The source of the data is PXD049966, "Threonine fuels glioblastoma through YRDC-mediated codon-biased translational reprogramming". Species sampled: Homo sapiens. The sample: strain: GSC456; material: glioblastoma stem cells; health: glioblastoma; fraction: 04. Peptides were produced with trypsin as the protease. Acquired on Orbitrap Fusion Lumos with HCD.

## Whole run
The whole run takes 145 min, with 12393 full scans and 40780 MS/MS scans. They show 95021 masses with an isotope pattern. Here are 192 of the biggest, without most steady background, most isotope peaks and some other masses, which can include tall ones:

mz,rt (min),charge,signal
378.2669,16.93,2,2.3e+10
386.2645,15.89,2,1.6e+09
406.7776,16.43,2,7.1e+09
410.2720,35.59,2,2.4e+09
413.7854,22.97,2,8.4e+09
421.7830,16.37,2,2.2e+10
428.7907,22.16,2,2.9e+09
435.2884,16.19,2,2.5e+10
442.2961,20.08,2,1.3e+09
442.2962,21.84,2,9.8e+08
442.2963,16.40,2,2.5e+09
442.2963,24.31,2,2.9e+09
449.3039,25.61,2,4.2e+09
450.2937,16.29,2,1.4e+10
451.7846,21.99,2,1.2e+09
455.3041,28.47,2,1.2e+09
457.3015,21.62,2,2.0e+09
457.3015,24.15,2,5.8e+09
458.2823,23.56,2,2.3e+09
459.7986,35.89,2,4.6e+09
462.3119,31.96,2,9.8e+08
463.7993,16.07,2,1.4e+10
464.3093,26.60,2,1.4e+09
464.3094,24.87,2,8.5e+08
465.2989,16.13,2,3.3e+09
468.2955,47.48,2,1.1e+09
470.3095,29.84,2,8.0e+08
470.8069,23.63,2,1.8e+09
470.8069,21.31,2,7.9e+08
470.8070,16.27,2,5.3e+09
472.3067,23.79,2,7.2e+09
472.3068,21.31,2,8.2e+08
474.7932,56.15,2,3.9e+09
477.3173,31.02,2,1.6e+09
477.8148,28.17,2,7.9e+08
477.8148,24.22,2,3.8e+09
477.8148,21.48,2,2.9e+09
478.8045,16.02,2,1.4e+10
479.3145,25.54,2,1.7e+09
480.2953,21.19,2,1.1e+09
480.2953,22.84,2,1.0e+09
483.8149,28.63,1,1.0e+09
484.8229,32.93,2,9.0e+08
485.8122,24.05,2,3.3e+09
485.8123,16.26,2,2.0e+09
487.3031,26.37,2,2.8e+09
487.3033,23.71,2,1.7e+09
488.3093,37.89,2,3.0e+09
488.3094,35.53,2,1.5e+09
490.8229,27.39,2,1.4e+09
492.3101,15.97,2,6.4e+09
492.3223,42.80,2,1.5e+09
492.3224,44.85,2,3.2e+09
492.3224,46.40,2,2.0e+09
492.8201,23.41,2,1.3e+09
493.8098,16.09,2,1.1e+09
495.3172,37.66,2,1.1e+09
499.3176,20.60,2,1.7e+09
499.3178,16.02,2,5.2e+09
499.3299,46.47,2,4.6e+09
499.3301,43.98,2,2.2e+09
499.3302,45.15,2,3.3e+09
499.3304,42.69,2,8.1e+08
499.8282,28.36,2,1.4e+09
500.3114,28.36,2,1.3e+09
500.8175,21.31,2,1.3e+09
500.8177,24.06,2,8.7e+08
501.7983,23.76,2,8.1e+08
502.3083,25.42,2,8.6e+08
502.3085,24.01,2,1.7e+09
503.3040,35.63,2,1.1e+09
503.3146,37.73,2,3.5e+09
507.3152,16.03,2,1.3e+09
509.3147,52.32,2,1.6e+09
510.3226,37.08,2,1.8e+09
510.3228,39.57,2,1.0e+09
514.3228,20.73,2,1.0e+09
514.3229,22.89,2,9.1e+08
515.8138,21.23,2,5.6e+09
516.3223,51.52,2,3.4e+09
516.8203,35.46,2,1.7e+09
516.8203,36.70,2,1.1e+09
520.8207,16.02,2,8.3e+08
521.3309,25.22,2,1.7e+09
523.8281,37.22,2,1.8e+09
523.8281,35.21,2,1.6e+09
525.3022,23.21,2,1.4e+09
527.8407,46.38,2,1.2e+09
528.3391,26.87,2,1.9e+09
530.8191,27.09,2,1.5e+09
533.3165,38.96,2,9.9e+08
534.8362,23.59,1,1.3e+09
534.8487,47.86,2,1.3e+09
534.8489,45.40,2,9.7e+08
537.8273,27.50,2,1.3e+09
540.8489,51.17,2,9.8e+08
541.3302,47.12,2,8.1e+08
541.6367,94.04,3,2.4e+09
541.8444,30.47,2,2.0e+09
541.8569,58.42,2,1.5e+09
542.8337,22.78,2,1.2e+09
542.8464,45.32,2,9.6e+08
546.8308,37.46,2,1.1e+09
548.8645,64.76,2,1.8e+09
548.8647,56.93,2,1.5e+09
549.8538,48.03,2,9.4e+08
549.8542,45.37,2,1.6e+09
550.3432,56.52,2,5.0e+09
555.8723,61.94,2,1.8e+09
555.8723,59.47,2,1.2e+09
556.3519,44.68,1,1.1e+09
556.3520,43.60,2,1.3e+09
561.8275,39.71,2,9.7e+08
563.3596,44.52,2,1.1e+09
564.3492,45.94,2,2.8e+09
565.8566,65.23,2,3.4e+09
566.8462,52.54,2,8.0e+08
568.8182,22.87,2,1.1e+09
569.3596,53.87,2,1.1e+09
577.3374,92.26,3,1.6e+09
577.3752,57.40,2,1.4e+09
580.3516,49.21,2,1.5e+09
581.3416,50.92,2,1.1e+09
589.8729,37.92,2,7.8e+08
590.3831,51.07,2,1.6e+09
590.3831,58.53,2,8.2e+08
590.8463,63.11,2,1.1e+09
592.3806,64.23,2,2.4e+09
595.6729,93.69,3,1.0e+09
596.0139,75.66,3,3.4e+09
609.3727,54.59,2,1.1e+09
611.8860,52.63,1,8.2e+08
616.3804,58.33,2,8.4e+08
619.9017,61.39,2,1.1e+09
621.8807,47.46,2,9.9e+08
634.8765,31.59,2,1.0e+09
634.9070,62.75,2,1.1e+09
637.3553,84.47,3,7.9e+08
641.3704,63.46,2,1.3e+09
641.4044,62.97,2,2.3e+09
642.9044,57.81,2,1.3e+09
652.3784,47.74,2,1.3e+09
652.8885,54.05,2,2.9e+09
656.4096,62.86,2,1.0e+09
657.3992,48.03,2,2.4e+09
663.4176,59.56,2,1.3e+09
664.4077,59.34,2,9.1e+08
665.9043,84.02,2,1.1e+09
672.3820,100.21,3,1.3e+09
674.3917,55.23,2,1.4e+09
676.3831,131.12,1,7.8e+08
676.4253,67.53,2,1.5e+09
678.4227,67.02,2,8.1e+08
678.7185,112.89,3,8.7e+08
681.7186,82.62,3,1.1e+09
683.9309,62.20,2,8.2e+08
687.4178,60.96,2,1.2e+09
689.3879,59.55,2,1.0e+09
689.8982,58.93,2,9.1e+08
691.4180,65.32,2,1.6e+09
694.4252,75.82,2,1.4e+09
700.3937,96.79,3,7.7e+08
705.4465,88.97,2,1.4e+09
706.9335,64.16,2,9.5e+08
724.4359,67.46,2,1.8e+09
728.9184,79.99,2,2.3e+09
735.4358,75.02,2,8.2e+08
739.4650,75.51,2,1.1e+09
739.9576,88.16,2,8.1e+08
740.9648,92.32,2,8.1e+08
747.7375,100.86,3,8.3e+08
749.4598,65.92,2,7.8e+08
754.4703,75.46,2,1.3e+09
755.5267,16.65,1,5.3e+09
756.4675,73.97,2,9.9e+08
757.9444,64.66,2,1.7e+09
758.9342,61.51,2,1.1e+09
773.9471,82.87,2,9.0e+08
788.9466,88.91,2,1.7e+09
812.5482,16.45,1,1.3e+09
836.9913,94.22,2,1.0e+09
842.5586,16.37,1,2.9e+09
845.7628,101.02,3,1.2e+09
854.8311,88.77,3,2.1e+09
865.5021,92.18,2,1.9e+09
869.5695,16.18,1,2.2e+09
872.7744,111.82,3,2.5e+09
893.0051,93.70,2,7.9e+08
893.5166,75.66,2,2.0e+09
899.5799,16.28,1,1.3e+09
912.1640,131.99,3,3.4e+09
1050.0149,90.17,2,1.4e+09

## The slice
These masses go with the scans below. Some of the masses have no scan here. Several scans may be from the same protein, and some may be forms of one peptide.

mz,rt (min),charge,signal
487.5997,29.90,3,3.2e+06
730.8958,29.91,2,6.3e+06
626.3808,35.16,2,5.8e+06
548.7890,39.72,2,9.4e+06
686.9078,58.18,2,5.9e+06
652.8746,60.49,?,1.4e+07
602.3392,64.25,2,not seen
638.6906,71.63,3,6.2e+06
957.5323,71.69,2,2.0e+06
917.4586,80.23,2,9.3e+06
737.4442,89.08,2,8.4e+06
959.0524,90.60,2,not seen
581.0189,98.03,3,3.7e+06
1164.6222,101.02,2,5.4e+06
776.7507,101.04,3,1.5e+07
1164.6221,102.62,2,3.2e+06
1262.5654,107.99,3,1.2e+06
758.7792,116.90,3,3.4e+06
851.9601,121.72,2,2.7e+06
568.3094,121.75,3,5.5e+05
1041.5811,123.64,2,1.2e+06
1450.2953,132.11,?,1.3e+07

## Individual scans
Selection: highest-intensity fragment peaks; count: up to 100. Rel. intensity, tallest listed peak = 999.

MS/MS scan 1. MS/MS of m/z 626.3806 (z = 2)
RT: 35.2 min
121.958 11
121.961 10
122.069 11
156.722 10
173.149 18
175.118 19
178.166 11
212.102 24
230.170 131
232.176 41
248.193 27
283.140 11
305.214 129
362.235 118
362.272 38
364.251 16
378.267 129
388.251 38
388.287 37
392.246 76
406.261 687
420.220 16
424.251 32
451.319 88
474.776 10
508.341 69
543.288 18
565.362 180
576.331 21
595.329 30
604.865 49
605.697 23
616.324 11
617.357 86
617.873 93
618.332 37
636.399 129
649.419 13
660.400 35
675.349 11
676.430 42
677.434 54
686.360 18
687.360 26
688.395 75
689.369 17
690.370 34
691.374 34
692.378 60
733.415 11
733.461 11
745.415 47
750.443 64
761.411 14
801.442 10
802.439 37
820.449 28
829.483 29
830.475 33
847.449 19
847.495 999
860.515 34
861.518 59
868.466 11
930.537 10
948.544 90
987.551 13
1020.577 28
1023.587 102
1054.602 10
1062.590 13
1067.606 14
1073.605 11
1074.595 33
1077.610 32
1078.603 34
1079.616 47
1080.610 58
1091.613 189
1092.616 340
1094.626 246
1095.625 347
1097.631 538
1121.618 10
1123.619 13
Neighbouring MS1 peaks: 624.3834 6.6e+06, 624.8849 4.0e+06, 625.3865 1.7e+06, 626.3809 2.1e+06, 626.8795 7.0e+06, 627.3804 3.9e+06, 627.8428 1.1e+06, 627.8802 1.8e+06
Labelled peaks:
- 451.32: y1
- 508.34: y2
- 676.43: y4
- 860.52: y6
- 392.25: b1
- 576.33: b3
- 801.44: b6
- 364.25: a1
- 617.87: precursor-NH3++
- 305.21: cleaved tag
Top hit: (+304.21)-SPSAPGK(+304.21)
Estimated probability: 25%
Source protein: P-selectin (SELP, P16109), if the peptide is right

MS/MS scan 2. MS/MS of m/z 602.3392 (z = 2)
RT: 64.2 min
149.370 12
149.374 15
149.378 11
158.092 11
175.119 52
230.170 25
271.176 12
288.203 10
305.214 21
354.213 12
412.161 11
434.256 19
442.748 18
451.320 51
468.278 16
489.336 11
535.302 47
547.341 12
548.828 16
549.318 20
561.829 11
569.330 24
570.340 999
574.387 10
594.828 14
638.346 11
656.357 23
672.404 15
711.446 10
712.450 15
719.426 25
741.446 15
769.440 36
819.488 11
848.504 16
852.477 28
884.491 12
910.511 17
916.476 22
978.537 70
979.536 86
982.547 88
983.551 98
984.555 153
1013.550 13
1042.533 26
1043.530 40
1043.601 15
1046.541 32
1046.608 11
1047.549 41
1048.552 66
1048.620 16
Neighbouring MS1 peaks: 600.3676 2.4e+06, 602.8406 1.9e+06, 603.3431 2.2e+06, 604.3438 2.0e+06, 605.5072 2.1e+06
Labelled peaks:
- 175.12: y1
- 288.20: y2
- 468.28: b1
- 569.33: b2
- 656.36: b3
- 769.44: b4
- 916.48: b5
- 158.09: y1-NH3
- 271.18: y2-NH3
- 672.40: y6-CH4SO
- 638.35: b3-H2O
- 852.48: b5-CH4SO
- 741.45: a4
- 570.34: precursor-CH4SO++
- 305.21: cleaved tag
Top hit: (+304.21)-YTSLM(+15.99)LR
Estimated probability: 90%
Source protein: WD repeat-containing protein 1 (WDR1, O75083)

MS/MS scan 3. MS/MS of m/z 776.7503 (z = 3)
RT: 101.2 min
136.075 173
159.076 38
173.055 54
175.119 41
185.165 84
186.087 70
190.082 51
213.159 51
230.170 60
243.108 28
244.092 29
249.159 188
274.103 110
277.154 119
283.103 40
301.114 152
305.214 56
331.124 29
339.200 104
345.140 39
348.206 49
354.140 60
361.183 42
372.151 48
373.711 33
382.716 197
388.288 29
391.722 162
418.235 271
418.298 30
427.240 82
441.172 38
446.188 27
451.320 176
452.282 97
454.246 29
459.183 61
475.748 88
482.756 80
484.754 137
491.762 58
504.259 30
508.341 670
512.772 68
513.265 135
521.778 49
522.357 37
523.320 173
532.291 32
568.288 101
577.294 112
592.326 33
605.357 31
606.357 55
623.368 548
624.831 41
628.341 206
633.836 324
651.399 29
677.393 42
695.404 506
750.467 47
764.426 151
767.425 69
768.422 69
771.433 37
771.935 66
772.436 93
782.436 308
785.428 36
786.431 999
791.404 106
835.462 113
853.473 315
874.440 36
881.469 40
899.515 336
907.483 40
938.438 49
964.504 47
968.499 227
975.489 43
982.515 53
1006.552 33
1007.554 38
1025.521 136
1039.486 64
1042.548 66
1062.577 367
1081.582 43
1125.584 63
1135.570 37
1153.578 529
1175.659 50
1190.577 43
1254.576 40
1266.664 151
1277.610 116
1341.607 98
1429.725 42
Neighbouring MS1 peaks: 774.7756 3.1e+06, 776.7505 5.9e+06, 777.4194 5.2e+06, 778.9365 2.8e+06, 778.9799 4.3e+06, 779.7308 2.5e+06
Labelled peaks:
- 451.32: y1
- 508.34: y2
- 623.37: y3
- 786.43: y4
- 899.52: y5
- 1062.58: y6
- 1175.66: y7
- 452.28: b1
- 523.32: b2
- 695.40: b4
- 782.44: b5
- 853.47: b6
- 968.50: b7
- 1025.52: b8
- 1153.58: b9
- 1266.66: b10
- 1429.73: b11
- 605.36: y3-H2O
- 768.42: y4-H2O
- 606.36: b3-H2O
- 677.39: b4-H2O
- 764.43: b5-H2O
- 835.46: b6-H2O
- 1135.57: b9-H2O
- 1125.58: a9
- 159.08: int. AS
- 173.06: int. DG
- 186.09: int. GQ
- 244.09: int. ADG
- 249.16: int. IY-CO
- 274.10: int. SAD
- 277.15: int. IY
- 301.11: int. DGQ
- 331.12: int. SADG
- 345.14: int. ASAD
- 372.15: int. ADGQ
- 136.08: Y immonium
- 305.21: cleaved tag
Top hit: (+304.21)-FATASADGQIYIYDGK(+304.21)
Estimated probability: 99%
Source protein: WD repeat-containing protein 1 (WDR1, O75083)
Likely interfering peptide: (+304.21)-ESAPFAVIGSNTVVEAK(+304.21)/3 at m/z 776.44, with y2 522.36, b3 592.33, y3 651.40, y4 750.47, b6 907.48, b7 1006.55

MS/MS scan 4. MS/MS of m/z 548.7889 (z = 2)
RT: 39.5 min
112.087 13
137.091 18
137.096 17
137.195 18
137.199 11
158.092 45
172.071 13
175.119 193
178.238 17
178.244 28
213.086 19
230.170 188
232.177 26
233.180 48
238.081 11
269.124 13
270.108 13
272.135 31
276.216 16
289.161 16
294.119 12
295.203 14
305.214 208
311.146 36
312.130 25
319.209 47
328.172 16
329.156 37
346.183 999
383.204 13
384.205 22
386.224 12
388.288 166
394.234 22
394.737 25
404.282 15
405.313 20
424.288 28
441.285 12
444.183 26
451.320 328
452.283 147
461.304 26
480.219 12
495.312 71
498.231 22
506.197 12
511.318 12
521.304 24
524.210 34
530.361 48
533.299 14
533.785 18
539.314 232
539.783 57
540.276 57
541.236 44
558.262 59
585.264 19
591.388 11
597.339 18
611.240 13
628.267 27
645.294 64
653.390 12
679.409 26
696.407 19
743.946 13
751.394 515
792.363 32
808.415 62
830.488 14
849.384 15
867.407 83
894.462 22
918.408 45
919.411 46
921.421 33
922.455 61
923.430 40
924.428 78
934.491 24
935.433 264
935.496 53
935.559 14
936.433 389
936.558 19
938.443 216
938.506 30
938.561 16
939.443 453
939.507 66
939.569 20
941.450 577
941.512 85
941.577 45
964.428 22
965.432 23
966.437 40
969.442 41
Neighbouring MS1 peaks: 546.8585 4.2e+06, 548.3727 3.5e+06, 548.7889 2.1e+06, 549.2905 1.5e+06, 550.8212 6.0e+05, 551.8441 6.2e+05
Labelled peaks:
- 175.12: y1
- 289.16: y2
- 346.18: y3
- 558.26: y5
- 645.29: y6
- 452.28: b1
- 539.31: b2
- 751.39: b4
- 808.42: b5
- 922.46: b6
- 158.09: y1-NH3
- 272.14: y2-NH3
- 328.17: y3-H2O
- 329.16: y3-NH3
- 444.18: y4-NH3
- 541.24: y5-NH3
- 628.27: y6-NH3
- 521.30: b2-H2O
- 424.29: a1
- 511.32: a2
- 894.46: a6
- 539.78: precursor-H2O++
- 540.28: precursor-NH3++
- 270.11: int. PDG
- 112.09: R-NH3 immonium
- 305.21: cleaved tag
Top hit: (+304.21)-FSPDGNR
Estimated probability: 98%
Source protein: WD repeat-containing protein 1 (WDR1, O75083)

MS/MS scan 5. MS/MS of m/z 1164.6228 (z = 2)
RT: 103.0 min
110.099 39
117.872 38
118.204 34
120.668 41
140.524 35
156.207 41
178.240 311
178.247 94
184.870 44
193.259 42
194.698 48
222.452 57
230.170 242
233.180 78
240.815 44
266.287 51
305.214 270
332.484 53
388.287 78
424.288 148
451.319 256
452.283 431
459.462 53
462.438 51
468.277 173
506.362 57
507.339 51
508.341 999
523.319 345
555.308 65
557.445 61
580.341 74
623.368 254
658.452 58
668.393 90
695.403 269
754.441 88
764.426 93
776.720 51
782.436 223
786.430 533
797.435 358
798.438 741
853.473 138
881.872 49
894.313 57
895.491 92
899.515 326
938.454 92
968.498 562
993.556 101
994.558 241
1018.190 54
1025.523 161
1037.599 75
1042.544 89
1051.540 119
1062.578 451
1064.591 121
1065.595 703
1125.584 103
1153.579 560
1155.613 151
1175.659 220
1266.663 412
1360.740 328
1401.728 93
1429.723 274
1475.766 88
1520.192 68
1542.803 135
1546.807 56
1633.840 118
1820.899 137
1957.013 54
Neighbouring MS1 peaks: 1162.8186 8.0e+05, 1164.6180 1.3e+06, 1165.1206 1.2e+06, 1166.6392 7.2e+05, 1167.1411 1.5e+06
Same neutral mass as scan 3, in a different charge state, but 2 min later. Shared peaks include scan 3's b11, y1, y2, y3, y4, y5, y6 and y7.
Labelled peaks:
- 451.32: y1
- 508.34: y2
- 623.37: y3
- 786.43: y4
- 899.52: y5
- 1062.58: y6
- 1175.66: y7
- 1360.74: y9
- 1475.77: y10
- 1546.81: y11
- 1633.84: y12
- 452.28: b1
- 523.32: b2
- 695.40: b4
- 782.44: b5
- 853.47: b6
- 968.50: b7
- 1025.52: b8
- 1153.58: b9
- 1266.66: b10
- 1429.72: b11
- 1542.80: b12
- 1820.90: b14
- 764.43: b5-H2O
- 424.29: a1
- 754.44: a5
- 1125.58: a9
- 1401.73: a11
- 1155.61: precursor-H2O++
- 305.21: cleaved tag
Top hit: (+304.21)-FATASADGQIYIYDGK(+304.21)
Estimated probability: 99%
Source protein: WD repeat-containing protein 1 (WDR1, O75083)

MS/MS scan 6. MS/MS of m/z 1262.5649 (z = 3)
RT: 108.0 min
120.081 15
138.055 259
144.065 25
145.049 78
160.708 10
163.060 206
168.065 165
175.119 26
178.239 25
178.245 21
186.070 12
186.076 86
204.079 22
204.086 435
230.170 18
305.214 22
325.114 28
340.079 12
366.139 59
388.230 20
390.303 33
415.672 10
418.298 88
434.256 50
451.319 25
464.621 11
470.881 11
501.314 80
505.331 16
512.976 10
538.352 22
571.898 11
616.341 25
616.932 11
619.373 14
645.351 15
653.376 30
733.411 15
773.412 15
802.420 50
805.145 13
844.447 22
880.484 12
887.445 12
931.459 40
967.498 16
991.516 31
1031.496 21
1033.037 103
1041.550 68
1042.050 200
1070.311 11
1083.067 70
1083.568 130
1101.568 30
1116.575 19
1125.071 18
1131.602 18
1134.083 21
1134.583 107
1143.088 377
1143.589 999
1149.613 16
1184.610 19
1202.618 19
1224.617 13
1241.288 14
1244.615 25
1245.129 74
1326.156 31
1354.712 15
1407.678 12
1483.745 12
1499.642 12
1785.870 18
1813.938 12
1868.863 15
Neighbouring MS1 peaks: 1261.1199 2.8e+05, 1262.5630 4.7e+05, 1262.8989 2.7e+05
Labelled peaks:
- 175.12: y1
- 388.23: y3
- 501.31: y4
- 616.34: y5
- 802.42: y6
- 931.46: y7
- 1101.57: y9
- 1202.62: y10
- 418.30: b1
- 505.33: b2
- 619.37: b3
- 733.41: b4
- 880.48: b5
- 1184.61: y10-H2O
- 390.30: a1
- 138.06: HexNAc fragment
- 144.07: HexNAc fragment
- 168.07: HexNAc-2H2O
- 186.08: HexNAc-H2O
- 204.09: HexNAc
- 366.14: HexHexNAc
- 1041.55: Y0++
- 1143.09: Y1++
- 120.08: F immonium
- 305.21: cleaved tag
- 1042.05: Y0++ M+1
- 1143.59: Y1++ M+1
Top hit: (+304.21)-ISNN(+1702.58)FTGLEWDLNVR selected as M+1
Estimated probability: 90%
Source protein: Torsin-3A (TOR3A, Q9H497)

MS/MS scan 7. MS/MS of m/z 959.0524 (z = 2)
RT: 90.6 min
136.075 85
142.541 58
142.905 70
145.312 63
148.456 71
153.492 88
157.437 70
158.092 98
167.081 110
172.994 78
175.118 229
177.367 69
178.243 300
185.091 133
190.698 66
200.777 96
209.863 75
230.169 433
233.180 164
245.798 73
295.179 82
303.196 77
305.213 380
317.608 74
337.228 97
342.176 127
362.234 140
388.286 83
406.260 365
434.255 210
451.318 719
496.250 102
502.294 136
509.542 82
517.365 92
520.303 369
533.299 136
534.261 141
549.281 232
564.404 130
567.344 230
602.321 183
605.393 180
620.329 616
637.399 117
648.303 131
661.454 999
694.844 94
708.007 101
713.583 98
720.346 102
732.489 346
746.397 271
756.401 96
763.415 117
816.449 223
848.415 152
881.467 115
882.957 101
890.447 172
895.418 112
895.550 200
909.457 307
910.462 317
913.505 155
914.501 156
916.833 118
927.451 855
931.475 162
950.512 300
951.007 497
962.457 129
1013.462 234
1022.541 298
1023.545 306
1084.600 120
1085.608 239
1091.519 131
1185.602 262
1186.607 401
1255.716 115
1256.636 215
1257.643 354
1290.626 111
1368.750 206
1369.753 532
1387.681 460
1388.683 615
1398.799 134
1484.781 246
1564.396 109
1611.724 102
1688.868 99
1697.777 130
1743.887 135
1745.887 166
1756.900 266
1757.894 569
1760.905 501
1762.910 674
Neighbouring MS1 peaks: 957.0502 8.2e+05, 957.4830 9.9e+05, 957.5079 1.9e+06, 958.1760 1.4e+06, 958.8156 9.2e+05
Labelled peaks:
- 451.32: y1
- 564.40: y2
- 661.45: y3
- 732.49: y4
- 895.55: y5
- 406.26: b1
- 520.30: b2
- 746.40: b4
- 909.46: b5
- 1022.54: b6
- 1185.60: b7
- 1256.64: b8
- 502.29: b2-H2O
- 881.47: a5
- 136.08: Y immonium
- 305.21: cleaved tag
- 910.46: b5 M+1
- 1023.55: b6 M+1
Top hit: (+304.21)-TNPEYIYAPLK(+304.21)
Estimated probability: 99%
Source protein: NF-kappa-B-repressing factor (NKRF, O15226)

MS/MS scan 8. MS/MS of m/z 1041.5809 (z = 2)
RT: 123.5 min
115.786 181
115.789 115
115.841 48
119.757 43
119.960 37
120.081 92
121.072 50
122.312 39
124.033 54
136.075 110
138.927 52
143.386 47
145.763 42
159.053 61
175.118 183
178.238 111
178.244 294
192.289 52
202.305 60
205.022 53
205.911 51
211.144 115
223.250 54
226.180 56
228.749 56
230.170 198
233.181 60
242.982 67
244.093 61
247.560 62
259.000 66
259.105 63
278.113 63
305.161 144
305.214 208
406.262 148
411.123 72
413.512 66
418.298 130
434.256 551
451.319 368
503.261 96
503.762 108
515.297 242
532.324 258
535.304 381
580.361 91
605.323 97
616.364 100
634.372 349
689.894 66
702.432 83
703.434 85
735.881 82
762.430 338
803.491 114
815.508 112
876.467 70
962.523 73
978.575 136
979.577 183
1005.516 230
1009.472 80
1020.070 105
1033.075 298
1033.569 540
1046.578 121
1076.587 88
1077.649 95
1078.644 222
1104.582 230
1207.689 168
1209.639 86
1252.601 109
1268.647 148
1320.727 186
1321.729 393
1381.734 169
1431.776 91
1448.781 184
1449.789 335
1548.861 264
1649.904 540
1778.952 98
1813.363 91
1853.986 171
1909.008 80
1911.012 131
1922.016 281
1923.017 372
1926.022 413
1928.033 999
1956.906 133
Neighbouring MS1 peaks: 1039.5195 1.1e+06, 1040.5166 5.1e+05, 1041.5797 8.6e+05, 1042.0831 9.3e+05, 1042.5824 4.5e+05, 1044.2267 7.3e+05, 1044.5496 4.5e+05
Labelled peaks:
- 175.12: y1
- 532.32: y4
- 702.43: y6
- 815.51: y7
- 978.58: y8
- 1077.65: y9
- 1320.73: y11
- 1448.78: y12
- 434.26: b1
- 535.30: b2
- 634.37: b3
- 762.43: b4
- 876.47: b5
- 1005.52: b6
- 1104.58: b7
- 305.16: y2-NH3
- 515.30: y4-NH3
- 616.36: b3-H2O
- 406.26: a1
- 1076.59: a7
- 1033.08: precursor-NH3++
- 120.08: F immonium
- 136.08: Y immonium
- 305.21: cleaved tag
- 1033.57: precursor-NH3++ M+1
Top hit: (+304.21)-ETVQNEVYLGLPIFR
Estimated probability: 99%
Source protein: Splicing factor YJU2 (YJU2, Q9BW85)

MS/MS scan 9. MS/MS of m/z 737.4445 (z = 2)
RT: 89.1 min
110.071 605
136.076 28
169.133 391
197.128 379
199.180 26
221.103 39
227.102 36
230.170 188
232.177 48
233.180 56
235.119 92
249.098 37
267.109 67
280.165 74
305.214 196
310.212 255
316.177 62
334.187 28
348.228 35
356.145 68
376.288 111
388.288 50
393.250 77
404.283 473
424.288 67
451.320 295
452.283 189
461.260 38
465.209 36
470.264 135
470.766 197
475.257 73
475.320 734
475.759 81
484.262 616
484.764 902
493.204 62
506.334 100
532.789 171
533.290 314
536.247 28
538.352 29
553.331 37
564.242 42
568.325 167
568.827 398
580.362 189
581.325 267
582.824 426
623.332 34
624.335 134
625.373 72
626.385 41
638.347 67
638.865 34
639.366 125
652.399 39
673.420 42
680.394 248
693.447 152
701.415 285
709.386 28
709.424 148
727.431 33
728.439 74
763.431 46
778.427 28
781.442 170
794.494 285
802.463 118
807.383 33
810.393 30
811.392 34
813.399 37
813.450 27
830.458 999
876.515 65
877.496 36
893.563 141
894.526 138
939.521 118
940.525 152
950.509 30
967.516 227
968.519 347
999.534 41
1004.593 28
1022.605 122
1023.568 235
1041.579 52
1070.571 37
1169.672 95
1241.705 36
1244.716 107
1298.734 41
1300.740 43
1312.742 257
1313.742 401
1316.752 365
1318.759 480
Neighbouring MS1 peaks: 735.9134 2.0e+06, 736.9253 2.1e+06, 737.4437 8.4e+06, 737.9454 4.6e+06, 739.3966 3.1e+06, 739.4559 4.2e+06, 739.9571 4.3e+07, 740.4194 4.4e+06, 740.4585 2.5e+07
Labelled peaks:
- 451.32: y1
- 580.36: y2
- 693.45: y3
- 794.49: y4
- 893.56: y5
- 1022.61: y6
- 452.28: b1
- 581.33: b2
- 680.39: b3
- 781.44: b4
- 894.53: b5
- 1023.57: b6
- 1004.59: y6-H2O
- 763.43: b4-H2O
- 876.52: b5-H2O
- 424.29: a1
- 553.33: a2
- 652.40: a3
- 728.44: precursor-H2O++
- 305.21: cleaved tag
Top hit: (+304.21)-FEVTLEK(+304.21)
Estimated probability: 99%
Source protein: Vam6/Vps39-like protein (VPS39, Q96JC1)

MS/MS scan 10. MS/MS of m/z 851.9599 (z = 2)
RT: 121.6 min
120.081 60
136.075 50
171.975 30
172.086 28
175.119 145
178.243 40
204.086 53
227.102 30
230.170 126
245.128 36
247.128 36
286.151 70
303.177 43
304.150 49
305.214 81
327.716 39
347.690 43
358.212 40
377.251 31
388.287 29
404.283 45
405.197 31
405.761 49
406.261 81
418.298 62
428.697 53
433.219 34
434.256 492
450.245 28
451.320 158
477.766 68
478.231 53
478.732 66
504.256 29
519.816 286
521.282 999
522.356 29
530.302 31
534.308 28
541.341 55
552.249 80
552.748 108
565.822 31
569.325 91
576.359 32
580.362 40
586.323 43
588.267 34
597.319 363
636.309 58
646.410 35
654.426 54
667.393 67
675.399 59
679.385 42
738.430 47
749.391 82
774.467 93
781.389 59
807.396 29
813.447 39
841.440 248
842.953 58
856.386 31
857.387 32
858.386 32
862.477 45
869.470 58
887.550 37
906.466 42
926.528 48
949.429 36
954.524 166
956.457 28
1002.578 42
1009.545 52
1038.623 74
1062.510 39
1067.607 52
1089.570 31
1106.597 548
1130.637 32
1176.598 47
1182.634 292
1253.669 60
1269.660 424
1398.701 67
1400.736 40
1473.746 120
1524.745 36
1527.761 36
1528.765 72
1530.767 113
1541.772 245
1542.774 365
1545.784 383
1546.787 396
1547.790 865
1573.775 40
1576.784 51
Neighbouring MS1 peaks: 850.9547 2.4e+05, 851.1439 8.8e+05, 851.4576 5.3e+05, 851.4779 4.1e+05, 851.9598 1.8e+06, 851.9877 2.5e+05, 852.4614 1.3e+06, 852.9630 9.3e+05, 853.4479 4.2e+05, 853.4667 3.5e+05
Labelled peaks:
- 175.12: y1
- 303.18: y2
- 450.25: y3
- 521.28: y4
- 636.31: y5
- 749.39: y6
- 862.48: y7
- 1009.55: y8
- 1106.60: y9
- 1269.66: y10
- 434.26: b1
- 597.32: b2
- 841.44: b4
- 954.52: b5
- 1067.61: b6
- 1182.63: b7
- 1253.67: b8
- 1400.74: b9
- 286.15: y2-NH3
- 433.22: y3-NH3
- 504.26: y4-NH3
- 1089.57: y9-NH3
- 406.26: a1
- 569.33: a2
- 813.45: a4
- 926.53: a5
- 842.95: precursor-H2O++
- 245.13: int. PF
- 358.21: int. PFI
- 586.32: int. PFILD
- 120.08: F immonium
- 136.08: Y immonium
- 305.21: cleaved tag
Top hit: (+304.21)-EYPFILDAFQR
Estimated probability: 99%
Source protein: Exosome RNA helicase MTR4 (MTREX, P42285)

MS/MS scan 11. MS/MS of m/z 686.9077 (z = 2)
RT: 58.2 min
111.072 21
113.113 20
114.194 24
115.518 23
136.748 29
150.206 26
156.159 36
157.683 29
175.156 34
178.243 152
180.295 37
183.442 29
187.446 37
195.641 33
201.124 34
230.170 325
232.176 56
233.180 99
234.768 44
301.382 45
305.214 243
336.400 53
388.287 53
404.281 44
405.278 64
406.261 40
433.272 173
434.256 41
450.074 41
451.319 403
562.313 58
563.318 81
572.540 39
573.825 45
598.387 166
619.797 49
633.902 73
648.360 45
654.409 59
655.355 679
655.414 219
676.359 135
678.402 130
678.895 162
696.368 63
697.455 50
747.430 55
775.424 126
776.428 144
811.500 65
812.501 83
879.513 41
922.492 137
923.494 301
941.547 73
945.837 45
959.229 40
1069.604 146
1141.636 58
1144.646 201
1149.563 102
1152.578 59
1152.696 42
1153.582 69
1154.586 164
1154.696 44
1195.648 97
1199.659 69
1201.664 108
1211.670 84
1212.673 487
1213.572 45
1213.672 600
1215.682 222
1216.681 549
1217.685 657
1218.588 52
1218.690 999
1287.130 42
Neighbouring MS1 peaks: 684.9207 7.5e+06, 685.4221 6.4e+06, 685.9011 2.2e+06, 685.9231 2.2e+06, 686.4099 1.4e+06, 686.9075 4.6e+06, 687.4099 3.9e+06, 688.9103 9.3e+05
Labelled peaks:
- 451.32: y1
- 598.39: y2
- 697.46: y3
- 811.50: y4
- 562.31: b3
- 676.36: b4
- 775.42: b5
- 922.49: b6
- 648.36: a4
- 747.43: a5
- 305.21: cleaved tag
Top hit: (+304.21)-GP(+15.99)SNVFK(+304.21)
Estimated probability: 40%
Source protein: Exosome RNA helicase MTR4 (MTREX, P42285), if the peptide is right

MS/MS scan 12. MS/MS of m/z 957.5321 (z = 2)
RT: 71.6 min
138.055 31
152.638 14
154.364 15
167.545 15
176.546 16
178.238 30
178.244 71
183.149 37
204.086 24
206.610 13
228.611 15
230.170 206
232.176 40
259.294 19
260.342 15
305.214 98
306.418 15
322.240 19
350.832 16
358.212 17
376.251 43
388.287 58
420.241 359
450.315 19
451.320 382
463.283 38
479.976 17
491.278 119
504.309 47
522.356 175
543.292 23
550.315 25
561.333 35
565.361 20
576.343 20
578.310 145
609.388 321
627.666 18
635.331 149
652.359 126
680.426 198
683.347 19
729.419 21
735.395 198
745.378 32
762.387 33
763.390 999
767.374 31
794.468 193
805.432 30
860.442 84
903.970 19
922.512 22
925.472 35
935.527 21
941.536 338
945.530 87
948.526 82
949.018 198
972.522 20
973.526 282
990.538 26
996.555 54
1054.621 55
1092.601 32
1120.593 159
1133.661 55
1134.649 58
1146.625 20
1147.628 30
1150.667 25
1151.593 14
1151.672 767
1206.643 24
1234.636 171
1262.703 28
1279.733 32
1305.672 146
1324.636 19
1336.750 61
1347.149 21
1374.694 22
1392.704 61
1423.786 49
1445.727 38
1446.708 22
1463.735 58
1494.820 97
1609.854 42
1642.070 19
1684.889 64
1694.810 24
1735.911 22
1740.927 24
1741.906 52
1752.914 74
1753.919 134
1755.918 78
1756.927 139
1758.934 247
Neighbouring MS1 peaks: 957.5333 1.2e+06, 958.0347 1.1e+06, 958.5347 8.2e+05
Labelled peaks:
- 451.32: y1
- 522.36: y2
- 609.39: y3
- 680.43: y4
- 794.47: y5
- 941.54: y6
- 1054.62: y7
- 1151.67: y8
- 576.34: y8++
- 1279.73: y9
- 1336.75: y10
- 1423.79: y11
- 1494.82: y12
- 420.24: b1
- 491.28: b2
- 578.31: b3
- 635.33: b4
- 763.39: b5
- 860.44: b6
- 973.53: b7
- 1120.59: b8
- 1234.64: b9
- 1305.67: b10
- 1392.70: b11
- 1463.74: b12
- 1133.66: y8-H2O
- 1134.65: y8-NH3
- 1262.70: y9-NH3
- 745.38: b5-H2O
- 1374.69: b11-H2O
- 1445.73: b12-H2O
- 1446.71: b12-NH3
- 463.28: a2
- 550.32: a3
- 735.40: a5
- 945.53: a7
- 1092.60: a8
- 1206.64: a9
- 948.53: precursor-H2O++
- 949.02: precursor-NH3++
- 358.21: int. PIF
- 543.29: int. PIFNA
- 305.21: cleaved tag
Top hit: (+304.21)-DASGQPIFNASAK(+304.21)
Estimated probability: 99%
Source protein: NF-kappa-B-repressing factor (NKRF, O15226)

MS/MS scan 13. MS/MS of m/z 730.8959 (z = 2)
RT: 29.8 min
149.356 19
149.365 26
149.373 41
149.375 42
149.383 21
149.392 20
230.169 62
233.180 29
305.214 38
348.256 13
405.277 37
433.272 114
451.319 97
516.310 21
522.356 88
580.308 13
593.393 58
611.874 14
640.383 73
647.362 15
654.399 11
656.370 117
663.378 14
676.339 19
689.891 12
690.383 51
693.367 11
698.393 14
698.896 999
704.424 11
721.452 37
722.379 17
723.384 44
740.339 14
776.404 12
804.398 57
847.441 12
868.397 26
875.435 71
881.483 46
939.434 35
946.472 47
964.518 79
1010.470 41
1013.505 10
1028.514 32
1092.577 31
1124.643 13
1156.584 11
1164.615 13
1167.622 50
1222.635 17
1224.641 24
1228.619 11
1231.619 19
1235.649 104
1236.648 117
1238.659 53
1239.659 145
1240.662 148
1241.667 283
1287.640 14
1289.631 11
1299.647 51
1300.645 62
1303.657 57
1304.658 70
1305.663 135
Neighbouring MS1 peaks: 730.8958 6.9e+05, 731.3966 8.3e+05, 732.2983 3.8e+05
Labelled peaks:
- 451.32: y1
- 522.36: y2
- 593.39: y3
- 721.45: y4
- 881.48: y5
- 1028.51: y6
- 433.27: b1
- 580.31: b2
- 740.34: b3
- 868.40: b4
- 939.43: b5
- 1010.47: b6
- 704.42: y4-NH3
- 964.52: y6-CH4SO
- 516.31: b2-CH4SO
- 676.34: b3-CH4SO
- 804.40: b4-CH4SO
- 875.44: b5-CH4SO
- 946.47: b6-CH4SO
- 405.28: a1
- 698.90: precursor-CH4SO++
- 722.38: precursor-NH3++
- 305.21: cleaved tag
Top hit: (+304.21)-QM(+15.99)C(+57.02)QAAK(+304.21)
Estimated probability: 99%
Source protein: Exosome RNA helicase MTR4 (MTREX, P42285)

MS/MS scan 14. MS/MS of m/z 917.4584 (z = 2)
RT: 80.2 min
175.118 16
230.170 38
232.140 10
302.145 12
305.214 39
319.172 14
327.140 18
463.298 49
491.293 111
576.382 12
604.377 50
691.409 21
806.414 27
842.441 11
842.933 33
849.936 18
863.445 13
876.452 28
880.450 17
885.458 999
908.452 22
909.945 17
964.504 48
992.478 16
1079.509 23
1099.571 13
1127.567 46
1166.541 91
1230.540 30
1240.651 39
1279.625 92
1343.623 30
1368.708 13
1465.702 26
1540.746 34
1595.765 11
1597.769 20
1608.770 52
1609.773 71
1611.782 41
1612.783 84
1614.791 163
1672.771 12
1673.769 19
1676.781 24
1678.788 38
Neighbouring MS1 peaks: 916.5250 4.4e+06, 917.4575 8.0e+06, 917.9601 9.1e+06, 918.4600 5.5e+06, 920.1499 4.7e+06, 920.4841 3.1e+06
Labelled peaks:
- 175.12: y1
- 232.14: y2
- 319.17: y3
- 1230.54: y11
- 1343.62: y12
- 491.29: b1
- 604.38: b2
- 691.41: b3
- 964.50: b6
- 1127.57: b7
- 1240.65: b8
- 1368.71: b9
- 302.15: y3-NH3
- 806.41: y7-CH4SO
- 992.48: y9-CH4SO
- 1079.51: y10-CH4SO
- 1166.54: y11-CH4SO
- 1279.63: y12-CH4SO
- 463.30: a1
- 576.38: a2
- 1099.57: a7
- 885.46: precursor-CH4SO++
- 908.45: precursor-H2O++
- 305.21: cleaved tag
Top hit: (+304.21)-WISSGEYIQM(+15.99)SGR
Estimated probability: 99%
Source protein: Exosome RNA helicase MTR4 (MTREX, P42285)

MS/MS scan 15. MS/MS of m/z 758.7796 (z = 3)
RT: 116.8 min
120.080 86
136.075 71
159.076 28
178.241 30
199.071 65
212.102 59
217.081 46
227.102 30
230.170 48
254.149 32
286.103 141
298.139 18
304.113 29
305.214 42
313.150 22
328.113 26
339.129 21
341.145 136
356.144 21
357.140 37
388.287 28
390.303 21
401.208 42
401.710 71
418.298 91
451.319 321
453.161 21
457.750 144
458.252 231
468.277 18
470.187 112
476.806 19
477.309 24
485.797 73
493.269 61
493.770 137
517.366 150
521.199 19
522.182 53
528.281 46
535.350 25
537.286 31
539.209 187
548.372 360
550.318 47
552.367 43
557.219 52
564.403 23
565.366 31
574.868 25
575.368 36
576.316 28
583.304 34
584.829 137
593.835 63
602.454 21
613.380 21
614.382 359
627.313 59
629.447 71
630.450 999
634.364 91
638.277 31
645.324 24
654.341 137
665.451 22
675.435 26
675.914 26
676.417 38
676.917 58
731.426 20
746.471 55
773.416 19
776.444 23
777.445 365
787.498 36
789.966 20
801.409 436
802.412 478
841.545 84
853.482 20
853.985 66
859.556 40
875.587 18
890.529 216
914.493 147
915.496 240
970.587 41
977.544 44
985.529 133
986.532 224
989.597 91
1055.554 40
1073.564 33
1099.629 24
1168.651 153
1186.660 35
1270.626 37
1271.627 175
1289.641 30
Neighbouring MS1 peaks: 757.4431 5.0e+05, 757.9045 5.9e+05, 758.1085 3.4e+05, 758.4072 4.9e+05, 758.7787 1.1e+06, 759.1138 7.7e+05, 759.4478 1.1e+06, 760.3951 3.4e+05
Labelled peaks:
- 451.32: y1
- 614.38: y2
- 777.45: y3
- 890.53: y4
- 989.60: y5
- 418.30: b1
- 517.37: b2
- 630.45: b3
- 841.55: b5
- 970.59: b6
- 1099.63: b7
- 1186.66: b8
- 1168.65: b8-H2O
- 390.30: a1
- 602.45: a3
- 341.15: int. PNE
- 470.19: int. PNEE
- 557.22: int. PNEES
- 136.08: Y immonium
- 305.21: cleaved tag
Top hit: (+304.21)-IVIPNEESVVIYYK(+304.21)
Estimated probability: 99%
Source protein: Exosome RNA helicase MTR4 (MTREX, P42285)

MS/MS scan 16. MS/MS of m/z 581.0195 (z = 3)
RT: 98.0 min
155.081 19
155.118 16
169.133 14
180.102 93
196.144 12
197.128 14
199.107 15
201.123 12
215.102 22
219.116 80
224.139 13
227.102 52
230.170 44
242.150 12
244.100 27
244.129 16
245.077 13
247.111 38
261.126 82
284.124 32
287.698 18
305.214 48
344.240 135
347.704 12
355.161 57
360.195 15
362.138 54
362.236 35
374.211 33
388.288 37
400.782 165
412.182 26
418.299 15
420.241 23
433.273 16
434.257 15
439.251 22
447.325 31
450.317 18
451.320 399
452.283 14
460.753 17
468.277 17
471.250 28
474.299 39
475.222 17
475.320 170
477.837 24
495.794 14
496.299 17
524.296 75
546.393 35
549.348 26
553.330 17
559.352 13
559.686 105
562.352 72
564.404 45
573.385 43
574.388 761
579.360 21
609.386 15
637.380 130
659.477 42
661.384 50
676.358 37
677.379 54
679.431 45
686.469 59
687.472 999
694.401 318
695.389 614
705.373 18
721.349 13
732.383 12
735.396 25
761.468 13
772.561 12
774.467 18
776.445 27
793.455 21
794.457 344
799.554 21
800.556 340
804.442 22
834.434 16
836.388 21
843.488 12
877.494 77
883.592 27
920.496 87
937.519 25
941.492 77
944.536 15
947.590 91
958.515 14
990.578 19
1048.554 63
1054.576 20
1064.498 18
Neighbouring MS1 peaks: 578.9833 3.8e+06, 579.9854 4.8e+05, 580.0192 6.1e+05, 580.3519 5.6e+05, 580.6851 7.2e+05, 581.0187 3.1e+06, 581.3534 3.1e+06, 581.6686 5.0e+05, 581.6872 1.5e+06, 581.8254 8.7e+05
Labelled peaks:
- 451.32: y1
- 695.39: y3
- 794.46: y4
- 941.49: y5
- 471.25: y5++
- 1054.58: y6
- 362.24: b1
- 475.32: b2
- 574.39: b3
- 687.47: b4
- 800.56: b5
- 947.59: b6
- 562.35: y2-H2O
- 677.38: y3-H2O
- 776.45: y4-H2O
- 877.49: y5-CH4SO
- 439.25: y5-CH4SO++
- 990.58: y6-CH4SO
- 883.59: b6-CH4SO
- 447.33: a2
- 546.39: a3
- 659.48: a4
- 772.56: a5
- 559.69: precursor-CH4SO+++
- 215.10: int. VD
- 219.12: int. M(+15.99)V-CO
- 245.08: int. DE
- 247.11: int. M(+15.99)V
- 261.13: int. LM(+15.99)
- 360.20: int. LM(+15.99)V
- 362.14: int. M(+15.99)VD
- 374.21: int. ILM(+15.99)
- 475.22: int. LM(+15.99)VD
- 305.21: cleaved tag
Top hit: (+304.21)-GIVILM(+15.99)VDEK(+304.21)
Estimated probability: 99%
Source protein: Exosome RNA helicase MTR4 (MTREX, P42285)

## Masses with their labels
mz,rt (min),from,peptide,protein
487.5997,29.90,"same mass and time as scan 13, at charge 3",(+304.21)-QM(+15.99)C(+57.02)QAAK(+304.21),MTREX
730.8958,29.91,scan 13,(+304.21)-QM(+15.99)C(+57.02)QAAK(+304.21),MTREX
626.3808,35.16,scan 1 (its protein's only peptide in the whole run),(+304.21)-SPSAPGK(+304.21) (only a guess),"SELP, if the peptide is right (rests on one peptide)"
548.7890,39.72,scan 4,(+304.21)-FSPDGNR,WDR1
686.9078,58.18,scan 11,(+304.21)-GP(+15.99)SNVFK(+304.21) (only a guess),"MTREX, if the peptide is right"
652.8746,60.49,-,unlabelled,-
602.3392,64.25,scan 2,(+304.21)-YTSLM(+15.99)LR,WDR1
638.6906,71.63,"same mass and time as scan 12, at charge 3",(+304.21)-DASGQPIFNASAK(+304.21),NKRF
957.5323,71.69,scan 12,(+304.21)-DASGQPIFNASAK(+304.21),NKRF
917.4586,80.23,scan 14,(+304.21)-WISSGEYIQM(+15.99)SGR,MTREX
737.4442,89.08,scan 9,(+304.21)-FEVTLEK(+304.21),VPS39
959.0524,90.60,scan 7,(+304.21)-TNPEYIYAPLK(+304.21),NKRF
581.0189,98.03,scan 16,(+304.21)-GIVILM(+15.99)VDEK(+304.21),MTREX
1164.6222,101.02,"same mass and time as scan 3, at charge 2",(+304.21)-FATASADGQIYIYDGK(+304.21),WDR1
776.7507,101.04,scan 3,(+304.21)-FATASADGQIYIYDGK(+304.21),WDR1
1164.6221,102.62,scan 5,(+304.21)-FATASADGQIYIYDGK(+304.21),WDR1
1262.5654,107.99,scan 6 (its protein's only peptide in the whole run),(+304.21)-ISNN(+1702.58)FTGLEWDLNVR selected as M+1,TOR3A (rests on one peptide)
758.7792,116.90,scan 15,(+304.21)-IVIPNEESVVIYYK(+304.21),MTREX
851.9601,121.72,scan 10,(+304.21)-EYPFILDAFQR,MTREX
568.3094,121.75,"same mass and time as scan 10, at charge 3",(+304.21)-EYPFILDAFQR,MTREX
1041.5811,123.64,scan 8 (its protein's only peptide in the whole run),(+304.21)-ETVQNEVYLGLPIFR,YJU2 (rests on one peptide)
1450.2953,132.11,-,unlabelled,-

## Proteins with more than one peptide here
- Scans 2, 3, 4 and 5: 3 peptides of WD repeat-containing protein 1 (WDR1, O75083). These scans cover residues 197-219 and 390-396 of its 606 residues.
- Scans 7 and 12: 2 peptides of NF-kappa-B-repressing factor (NKRF, O15226). These scans cover residues 212-222 and 323-335 of its 690 residues.
- Scans 10, 13, 14, 15 and 16: 5 peptides of Exosome RNA helicase MTR4 (MTREX, P42285). These scans cover residues 135-145, 511-523, 533-542, 615-628 and 1006-1012 of its 1042 residues. Scan 11 may belong here too.